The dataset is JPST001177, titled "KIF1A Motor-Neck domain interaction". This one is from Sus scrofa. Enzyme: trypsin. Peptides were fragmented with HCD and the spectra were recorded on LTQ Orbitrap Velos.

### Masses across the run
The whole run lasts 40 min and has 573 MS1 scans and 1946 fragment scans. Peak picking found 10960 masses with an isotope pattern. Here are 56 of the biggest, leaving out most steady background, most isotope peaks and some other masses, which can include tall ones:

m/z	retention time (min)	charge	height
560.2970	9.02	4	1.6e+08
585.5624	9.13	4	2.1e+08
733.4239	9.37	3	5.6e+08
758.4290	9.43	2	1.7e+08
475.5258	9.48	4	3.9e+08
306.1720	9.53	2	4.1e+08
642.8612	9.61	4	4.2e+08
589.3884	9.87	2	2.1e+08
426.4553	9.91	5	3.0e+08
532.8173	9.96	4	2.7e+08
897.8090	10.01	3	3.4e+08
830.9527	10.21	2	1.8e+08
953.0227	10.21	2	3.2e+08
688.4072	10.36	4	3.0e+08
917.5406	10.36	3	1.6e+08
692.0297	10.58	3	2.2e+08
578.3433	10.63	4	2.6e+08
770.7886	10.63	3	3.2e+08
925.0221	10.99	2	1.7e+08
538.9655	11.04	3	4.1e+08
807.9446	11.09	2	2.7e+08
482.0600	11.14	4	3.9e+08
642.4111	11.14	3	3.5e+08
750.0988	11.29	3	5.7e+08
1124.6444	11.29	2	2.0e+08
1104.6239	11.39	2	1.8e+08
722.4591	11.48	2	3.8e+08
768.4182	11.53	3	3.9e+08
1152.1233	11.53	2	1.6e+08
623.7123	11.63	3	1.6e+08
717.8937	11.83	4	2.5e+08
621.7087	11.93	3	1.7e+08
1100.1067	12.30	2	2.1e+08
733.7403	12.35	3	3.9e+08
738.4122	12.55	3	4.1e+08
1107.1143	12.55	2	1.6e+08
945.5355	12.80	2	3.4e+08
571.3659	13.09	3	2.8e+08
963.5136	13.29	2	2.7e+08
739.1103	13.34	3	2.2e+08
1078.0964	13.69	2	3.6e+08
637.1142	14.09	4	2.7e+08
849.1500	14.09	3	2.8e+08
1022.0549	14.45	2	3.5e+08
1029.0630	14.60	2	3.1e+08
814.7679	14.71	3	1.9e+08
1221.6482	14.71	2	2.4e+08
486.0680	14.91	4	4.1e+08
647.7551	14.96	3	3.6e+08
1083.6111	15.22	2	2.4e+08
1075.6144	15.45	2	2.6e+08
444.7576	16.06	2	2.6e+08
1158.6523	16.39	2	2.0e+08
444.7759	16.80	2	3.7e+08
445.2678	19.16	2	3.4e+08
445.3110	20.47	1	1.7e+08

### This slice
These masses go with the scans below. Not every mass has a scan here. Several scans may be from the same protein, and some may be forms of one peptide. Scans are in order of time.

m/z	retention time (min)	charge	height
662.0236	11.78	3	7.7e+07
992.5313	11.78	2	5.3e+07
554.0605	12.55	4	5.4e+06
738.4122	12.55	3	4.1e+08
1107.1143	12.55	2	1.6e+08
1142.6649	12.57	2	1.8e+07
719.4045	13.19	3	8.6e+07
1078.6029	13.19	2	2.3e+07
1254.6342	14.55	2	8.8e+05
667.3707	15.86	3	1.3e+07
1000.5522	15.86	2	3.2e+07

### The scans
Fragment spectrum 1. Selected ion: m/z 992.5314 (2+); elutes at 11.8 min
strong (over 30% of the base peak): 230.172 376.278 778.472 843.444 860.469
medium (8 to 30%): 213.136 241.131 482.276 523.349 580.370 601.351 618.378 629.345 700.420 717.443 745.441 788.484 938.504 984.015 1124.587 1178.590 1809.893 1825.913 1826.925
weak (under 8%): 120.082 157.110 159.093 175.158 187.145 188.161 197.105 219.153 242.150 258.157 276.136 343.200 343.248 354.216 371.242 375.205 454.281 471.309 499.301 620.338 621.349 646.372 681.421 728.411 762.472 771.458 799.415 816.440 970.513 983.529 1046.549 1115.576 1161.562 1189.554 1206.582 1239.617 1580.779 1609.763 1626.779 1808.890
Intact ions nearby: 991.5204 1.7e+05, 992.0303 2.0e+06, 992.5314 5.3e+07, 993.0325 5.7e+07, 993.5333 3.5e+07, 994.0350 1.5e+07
Potential peptides:
- RTIQFVDWC[Carbamidomethyl]PTGFK[TMT6plex]: firm
Assignments: 376.278: y1, 523.349: y2, 580.370: y3, 681.421: y4, 778.472: y5, 938.504: y6, 1124.587: y7, 1239.617: y8, 258.157: b2, 371.242: b3, 499.301: b4, 646.372: b5, 745.441: b6, 860.469: b7, 1046.549: b8, 1206.582: b9, 241.131: b2-NH3, 354.216: b3-NH3, 482.276: b4-NH3, 629.345: b5-NH3, 728.411: b6-NH3, 843.444: b7-NH3, 1189.554: b9-NH3, 343.248: a3, 471.309: a4, 618.378: a5, 717.443: a6, 1178.590: a9, 983.529: parent-H2O^2, 984.015: parent-NH3^2, 242.150: int IQ, 276.136: int QF, 343.200: int TIQ, 375.205: int QFV, 120.082: immonium F, 159.093: immonium W, 230.172: cleaved tag

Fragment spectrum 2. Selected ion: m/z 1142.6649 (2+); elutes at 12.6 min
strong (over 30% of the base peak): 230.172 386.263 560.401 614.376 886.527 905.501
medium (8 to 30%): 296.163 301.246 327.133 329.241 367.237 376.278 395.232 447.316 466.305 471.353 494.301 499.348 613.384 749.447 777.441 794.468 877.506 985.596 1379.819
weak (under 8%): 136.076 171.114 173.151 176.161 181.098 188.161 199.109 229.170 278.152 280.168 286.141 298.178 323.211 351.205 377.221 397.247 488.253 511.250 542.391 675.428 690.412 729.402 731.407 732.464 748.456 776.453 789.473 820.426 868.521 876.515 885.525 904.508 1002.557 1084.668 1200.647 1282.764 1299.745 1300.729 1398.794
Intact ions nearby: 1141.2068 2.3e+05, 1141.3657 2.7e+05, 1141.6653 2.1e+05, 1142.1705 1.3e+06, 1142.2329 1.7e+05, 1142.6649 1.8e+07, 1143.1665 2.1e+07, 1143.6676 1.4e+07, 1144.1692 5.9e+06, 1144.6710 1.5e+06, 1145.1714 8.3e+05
Potential peptides:
- [TMT6plex]-VGINYEPPTVVPGGDLAK[TMT6plex]: firm
Assignments: 376.278: y1, 447.316: y2, 560.401: y3, 675.428: y4, 789.473: y6, 886.527: y7, 985.596: y8, 1084.668: y9, 1282.764: y11, 1379.819: y12, 690.412: y12^2, 329.241: b1, 386.263: b2, 499.348: b3, 776.453: b5, 905.501: b6, 1002.557: b7, 1200.647: b9, 1398.794: b11, 542.391: y3-H2O, 868.521: y7-H2O, 301.246: a1, 471.353: a3, 748.456: a5, 877.506: a6, 171.114: int GI, 181.098: int PT-H2O, 199.109: int PT, 278.152: int PPT-H2O, 280.168: int PTV-H2O, 286.141: int GDL, 296.163: int PPT, 298.178: int PTV, 327.133: int PGGD, 395.232: int PPTV, 397.247: int PTVV, 494.301: int PPTVV, 136.076: immonium Y, 230.172: cleaved tag

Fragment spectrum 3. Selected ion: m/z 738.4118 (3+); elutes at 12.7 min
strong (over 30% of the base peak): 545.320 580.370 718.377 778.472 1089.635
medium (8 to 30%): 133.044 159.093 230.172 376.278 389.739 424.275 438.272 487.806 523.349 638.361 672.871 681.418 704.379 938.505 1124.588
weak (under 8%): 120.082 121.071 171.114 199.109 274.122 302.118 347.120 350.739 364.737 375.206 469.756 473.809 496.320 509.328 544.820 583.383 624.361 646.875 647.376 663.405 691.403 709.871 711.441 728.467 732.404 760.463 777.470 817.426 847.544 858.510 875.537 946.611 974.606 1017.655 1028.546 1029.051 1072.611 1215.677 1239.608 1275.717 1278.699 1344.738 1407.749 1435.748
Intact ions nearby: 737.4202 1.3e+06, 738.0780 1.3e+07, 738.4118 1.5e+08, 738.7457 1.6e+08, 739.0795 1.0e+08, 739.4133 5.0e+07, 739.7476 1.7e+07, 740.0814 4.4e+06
Relative to scan 1, this peptide measures about 229.17 Da heavier. The peaks in common include scan 1's y1, y2, y3, y4, y5, y6, y7 and y8. Shifted by that mass: that scan's b4 to 728.467, b5 to 875.537, b6 to 974.606, b7 to 1089.635, b8 to 1275.717.
Potential peptides:
- [TMT6plex]-RTIQFVDWC[Carbamidomethyl]PTGFK[TMT6plex]: firm
Assignments: 376.278: y1, 523.349: y2, 580.370: y3, 681.418: y4, 778.472: y5, 389.739: y5^2, 938.505: y6, 469.756: y6^2, 1124.588: y7, 1239.608: y8, 728.467: b4, 364.737: b4^2, 875.537: b5, 438.272: b5^2, 974.606: b6, 487.806: b6^2, 1089.635: b7, 545.320: b7^2, 1275.717: b8, 638.361: b8^2, 1435.748: b9, 718.377: b9^2, 817.426: b11^2, 663.405: y4-H2O, 760.463: y5-H2O, 583.383: b3-NH3, 711.441: b4-NH3, 858.510: b5-NH3, 1072.611: b7-NH3, 847.544: a5, 946.611: a6, 1407.749: a9, 732.404: parent-H2O^3, 171.114: int PT-CO, 199.109: int PT, 274.122: int DW-CO, 302.118: int DW, 347.120: int WC[Carbamidomethyl], 375.206: int QFV, 120.082: immonium F, 133.044: immonium C(cam), 159.093: immonium W, 230.172: cleaved tag

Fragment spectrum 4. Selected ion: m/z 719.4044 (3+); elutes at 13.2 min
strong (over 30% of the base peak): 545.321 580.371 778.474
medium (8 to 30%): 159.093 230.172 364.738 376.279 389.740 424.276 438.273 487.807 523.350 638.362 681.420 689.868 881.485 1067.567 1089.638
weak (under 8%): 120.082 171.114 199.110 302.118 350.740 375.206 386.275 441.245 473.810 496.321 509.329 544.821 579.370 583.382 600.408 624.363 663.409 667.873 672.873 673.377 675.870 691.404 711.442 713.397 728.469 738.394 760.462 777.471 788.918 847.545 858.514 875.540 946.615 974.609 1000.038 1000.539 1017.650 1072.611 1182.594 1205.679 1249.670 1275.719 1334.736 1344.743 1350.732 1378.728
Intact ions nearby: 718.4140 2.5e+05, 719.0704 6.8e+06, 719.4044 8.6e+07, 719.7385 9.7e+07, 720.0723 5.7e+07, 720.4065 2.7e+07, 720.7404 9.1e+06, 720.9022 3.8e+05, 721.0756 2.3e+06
Relative to scan 3, the neutral mass is about 57.02 Da lighter. The peaks in common include that scan's b8, b8^2, y1, y2, y3, y4, y5 and y5^2. Shifted by that mass, divided by the ion's charge: scan 3's b9 to 1378.728, b9^2 to 689.868, b11^2 to 788.918, y6 to 881.485, y6^2 to 441.245.
Potential peptides:
- [TMT6plex]-RTIQFVDWCPTGFK[TMT6plex]: firm
Assignments: 376.279: y1, 523.350: y2, 580.371: y3, 681.420: y4, 778.474: y5, 389.740: y5^2, 881.485: y6, 441.245: y6^2, 1067.567: y7, 1182.594: y8, 386.275: b1, 600.408: b3, 728.469: b4, 364.738: b4^2, 875.540: b5, 438.273: b5^2, 974.609: b6, 487.807: b6^2, 1089.638: b7, 545.321: b7^2, 1275.719: b8, 638.362: b8^2, 1378.728: b9, 689.868: b9^2, 738.394: b10^2, 788.918: b11^2, 663.409: y4-H2O, 760.462: y5-H2O, 583.382: b3-NH3, 711.442: b4-NH3, 858.514: b5-NH3, 1072.611: b7-NH3, 847.545: a5, 946.615: a6, 1350.732: a9, 713.397: parent-H2O^3, 171.114: int PT-CO, 199.110: int PT, 302.118: int DW, 375.206: int QFV, 120.082: immonium F, 159.093: immonium W, 230.172: cleaved tag

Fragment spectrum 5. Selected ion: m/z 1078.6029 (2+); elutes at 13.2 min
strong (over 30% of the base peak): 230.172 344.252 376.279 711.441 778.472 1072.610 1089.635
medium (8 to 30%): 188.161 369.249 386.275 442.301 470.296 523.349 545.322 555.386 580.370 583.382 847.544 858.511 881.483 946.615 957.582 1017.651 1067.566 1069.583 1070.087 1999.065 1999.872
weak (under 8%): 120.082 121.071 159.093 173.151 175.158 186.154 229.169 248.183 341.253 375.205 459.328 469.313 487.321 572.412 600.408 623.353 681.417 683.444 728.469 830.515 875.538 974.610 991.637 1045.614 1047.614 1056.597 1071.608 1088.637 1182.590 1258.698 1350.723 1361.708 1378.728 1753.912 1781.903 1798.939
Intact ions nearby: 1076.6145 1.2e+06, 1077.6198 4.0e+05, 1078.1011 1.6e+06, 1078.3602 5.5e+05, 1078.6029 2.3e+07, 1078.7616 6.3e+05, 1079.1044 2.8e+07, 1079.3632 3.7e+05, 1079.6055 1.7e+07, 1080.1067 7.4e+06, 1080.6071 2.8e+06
Same neutral mass as scan 4, in a different charge state and at about the same time. The peaks in common include scan 4's y1, y2, y3, y4, y5, y6, y7 and y8.
Potential peptides:
- [TMT6plex]-RTIQFVDWCPTGFK[TMT6plex]: firm
Assignments: 376.279: y1, 523.349: y2, 580.370: y3, 681.417: y4, 778.472: y5, 881.483: y6, 1067.566: y7, 1182.590: y8, 386.275: b1, 487.321: b2, 600.408: b3, 728.469: b4, 875.538: b5, 974.610: b6, 1089.635: b7, 545.322: b7^2, 1378.728: b9, 1753.912: y13-NH3, 469.313: b2-H2O, 470.296: b2-NH3, 583.382: b3-NH3, 711.441: b4-NH3, 858.511: b5-NH3, 957.582: b6-NH3, 1072.610: b7-NH3, 1258.698: b8-NH3, 1361.708: b9-NH3, 459.328: a2, 572.412: a3, 847.544: a5, 946.615: a6, 1350.723: a9, 1070.087: parent-NH3^2, 375.205: int QFV, 120.082: immonium F, 159.093: immonium W, 230.172: cleaved tag

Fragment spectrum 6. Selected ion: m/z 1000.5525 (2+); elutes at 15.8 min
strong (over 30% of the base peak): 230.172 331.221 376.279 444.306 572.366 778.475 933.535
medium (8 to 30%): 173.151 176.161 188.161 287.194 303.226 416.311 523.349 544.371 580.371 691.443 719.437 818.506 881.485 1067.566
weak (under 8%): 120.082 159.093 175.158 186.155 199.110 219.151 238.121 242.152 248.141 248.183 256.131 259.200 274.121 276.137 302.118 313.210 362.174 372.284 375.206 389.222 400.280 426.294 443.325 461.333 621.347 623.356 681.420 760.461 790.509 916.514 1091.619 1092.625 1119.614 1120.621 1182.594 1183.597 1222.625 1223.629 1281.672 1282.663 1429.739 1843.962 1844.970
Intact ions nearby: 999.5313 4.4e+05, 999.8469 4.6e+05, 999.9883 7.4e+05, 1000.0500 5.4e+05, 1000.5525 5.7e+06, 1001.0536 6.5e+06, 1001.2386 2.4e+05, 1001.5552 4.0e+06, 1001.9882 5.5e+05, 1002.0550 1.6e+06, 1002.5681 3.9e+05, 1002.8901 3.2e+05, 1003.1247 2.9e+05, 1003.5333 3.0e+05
Relative to scan 1, this peptide measures about 16.04 Da heavier. Recurring here: that scan's y1, y2, y3, y4 and y5. Moved by the same mass: that scan's b9 to 1222.625 (b8 here).
Potential peptides:
- [TMT6plex]-TIQFVDWCPTGFK[TMT6plex]: firm
Assignments: 376.279: y1, 523.349: y2, 580.371: y3, 681.420: y4, 778.475: y5, 881.485: y6, 1067.566: y7, 1182.594: y8, 1281.672: y9, 331.221: b1, 444.306: b2, 572.366: b3, 719.437: b4, 818.506: b5, 933.535: b6, 1119.614: b7, 1222.625: b8, 760.461: y5-H2O, 426.294: b2-H2O, 916.514: b6-NH3, 303.226: a1, 416.311: a2, 544.371: a3, 691.443: a4, 790.509: a5, 1091.619: a7, 199.110: int PT, 238.121: int PTG-H2O, 242.152: int IQ, 248.141: int QF-CO, 256.131: int PTG, 274.121: int DW-CO, 276.137: int QF, 302.118: int DW, 362.174: int FVD, 375.206: int QFV, 389.222: int IQF, 120.082: immonium F, 159.093: immonium W, 230.172: cleaved tag, 1092.625: a7 isotope, 1120.621: b7 isotope, 1183.597: y8 isotope, 1223.629: b8 isotope

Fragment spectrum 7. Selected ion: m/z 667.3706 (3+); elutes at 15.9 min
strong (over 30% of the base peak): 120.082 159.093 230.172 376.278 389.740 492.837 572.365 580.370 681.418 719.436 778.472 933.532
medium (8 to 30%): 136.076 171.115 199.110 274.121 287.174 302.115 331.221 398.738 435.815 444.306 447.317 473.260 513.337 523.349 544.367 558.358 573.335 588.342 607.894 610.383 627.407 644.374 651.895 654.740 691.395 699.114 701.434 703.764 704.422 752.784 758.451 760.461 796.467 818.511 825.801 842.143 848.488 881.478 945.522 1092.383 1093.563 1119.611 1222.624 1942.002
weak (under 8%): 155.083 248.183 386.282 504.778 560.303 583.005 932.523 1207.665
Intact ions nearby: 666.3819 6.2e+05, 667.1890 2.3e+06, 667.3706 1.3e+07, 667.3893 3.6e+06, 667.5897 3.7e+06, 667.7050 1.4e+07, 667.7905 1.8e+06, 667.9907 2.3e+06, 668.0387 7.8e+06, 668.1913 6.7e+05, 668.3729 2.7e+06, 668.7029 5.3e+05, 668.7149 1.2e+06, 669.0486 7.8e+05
Same neutral mass as scan 6, at another charge and at about the same time. The peaks in common include that scan's b7, b8, y1, y2, y3, y4, y5 and y6.
Potential peptides:
- [TMT6plex]-TIQFVDWCPTGFK[TMT6plex]: firm
Assignments: 376.278: y1, 523.349: y2, 580.370: y3, 681.418: y4, 778.472: y5, 389.740: y5^2, 881.478: y6, 331.221: b1, 444.306: b2, 572.365: b3, 719.436: b4, 818.511: b5, 933.532: b6, 1119.611: b7, 1222.624: b8, 760.461: y5-H2O, 544.367: a3, 171.115: int PT-CO, 199.110: int PT, 274.121: int DW-CO, 302.115: int DW, 120.082: immonium F, 159.093: immonium W, 230.172: cleaved tag

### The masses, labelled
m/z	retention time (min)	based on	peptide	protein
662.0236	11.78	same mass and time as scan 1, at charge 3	RTIQFVDWC[Carbamidomethyl]PTGFK[TMT6plex]	TUBA1A
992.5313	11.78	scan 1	RTIQFVDWC[Carbamidomethyl]PTGFK[TMT6plex]	TUBA1A
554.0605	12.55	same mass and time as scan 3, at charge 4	[TMT6plex]-RTIQFVDWC[Carbamidomethyl]PTGFK[TMT6plex]	TUBA1A
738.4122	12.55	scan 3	[TMT6plex]-RTIQFVDWC[Carbamidomethyl]PTGFK[TMT6plex]	TUBA1A
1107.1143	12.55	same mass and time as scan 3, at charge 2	[TMT6plex]-RTIQFVDWC[Carbamidomethyl]PTGFK[TMT6plex]	TUBA1A
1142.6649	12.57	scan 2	[TMT6plex]-VGINYEPPTVVPGGDLAK[TMT6plex]	TUBA1A
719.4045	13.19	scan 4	[TMT6plex]-RTIQFVDWCPTGFK[TMT6plex]	TUBA1A
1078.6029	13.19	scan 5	[TMT6plex]-RTIQFVDWCPTGFK[TMT6plex]	TUBA1A
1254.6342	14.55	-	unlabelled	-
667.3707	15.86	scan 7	[TMT6plex]-TIQFVDWCPTGFK[TMT6plex]	TUBA1A
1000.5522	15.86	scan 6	[TMT6plex]-TIQFVDWCPTGFK[TMT6plex]	TUBA1A

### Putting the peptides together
- Scans 1, 2, 3, 4, 5, 6 and 7: 3 peptides of Tubulin alpha-1A chain (TUBA1A, P02550). These scans cover residues 339-370 of its 451 residues.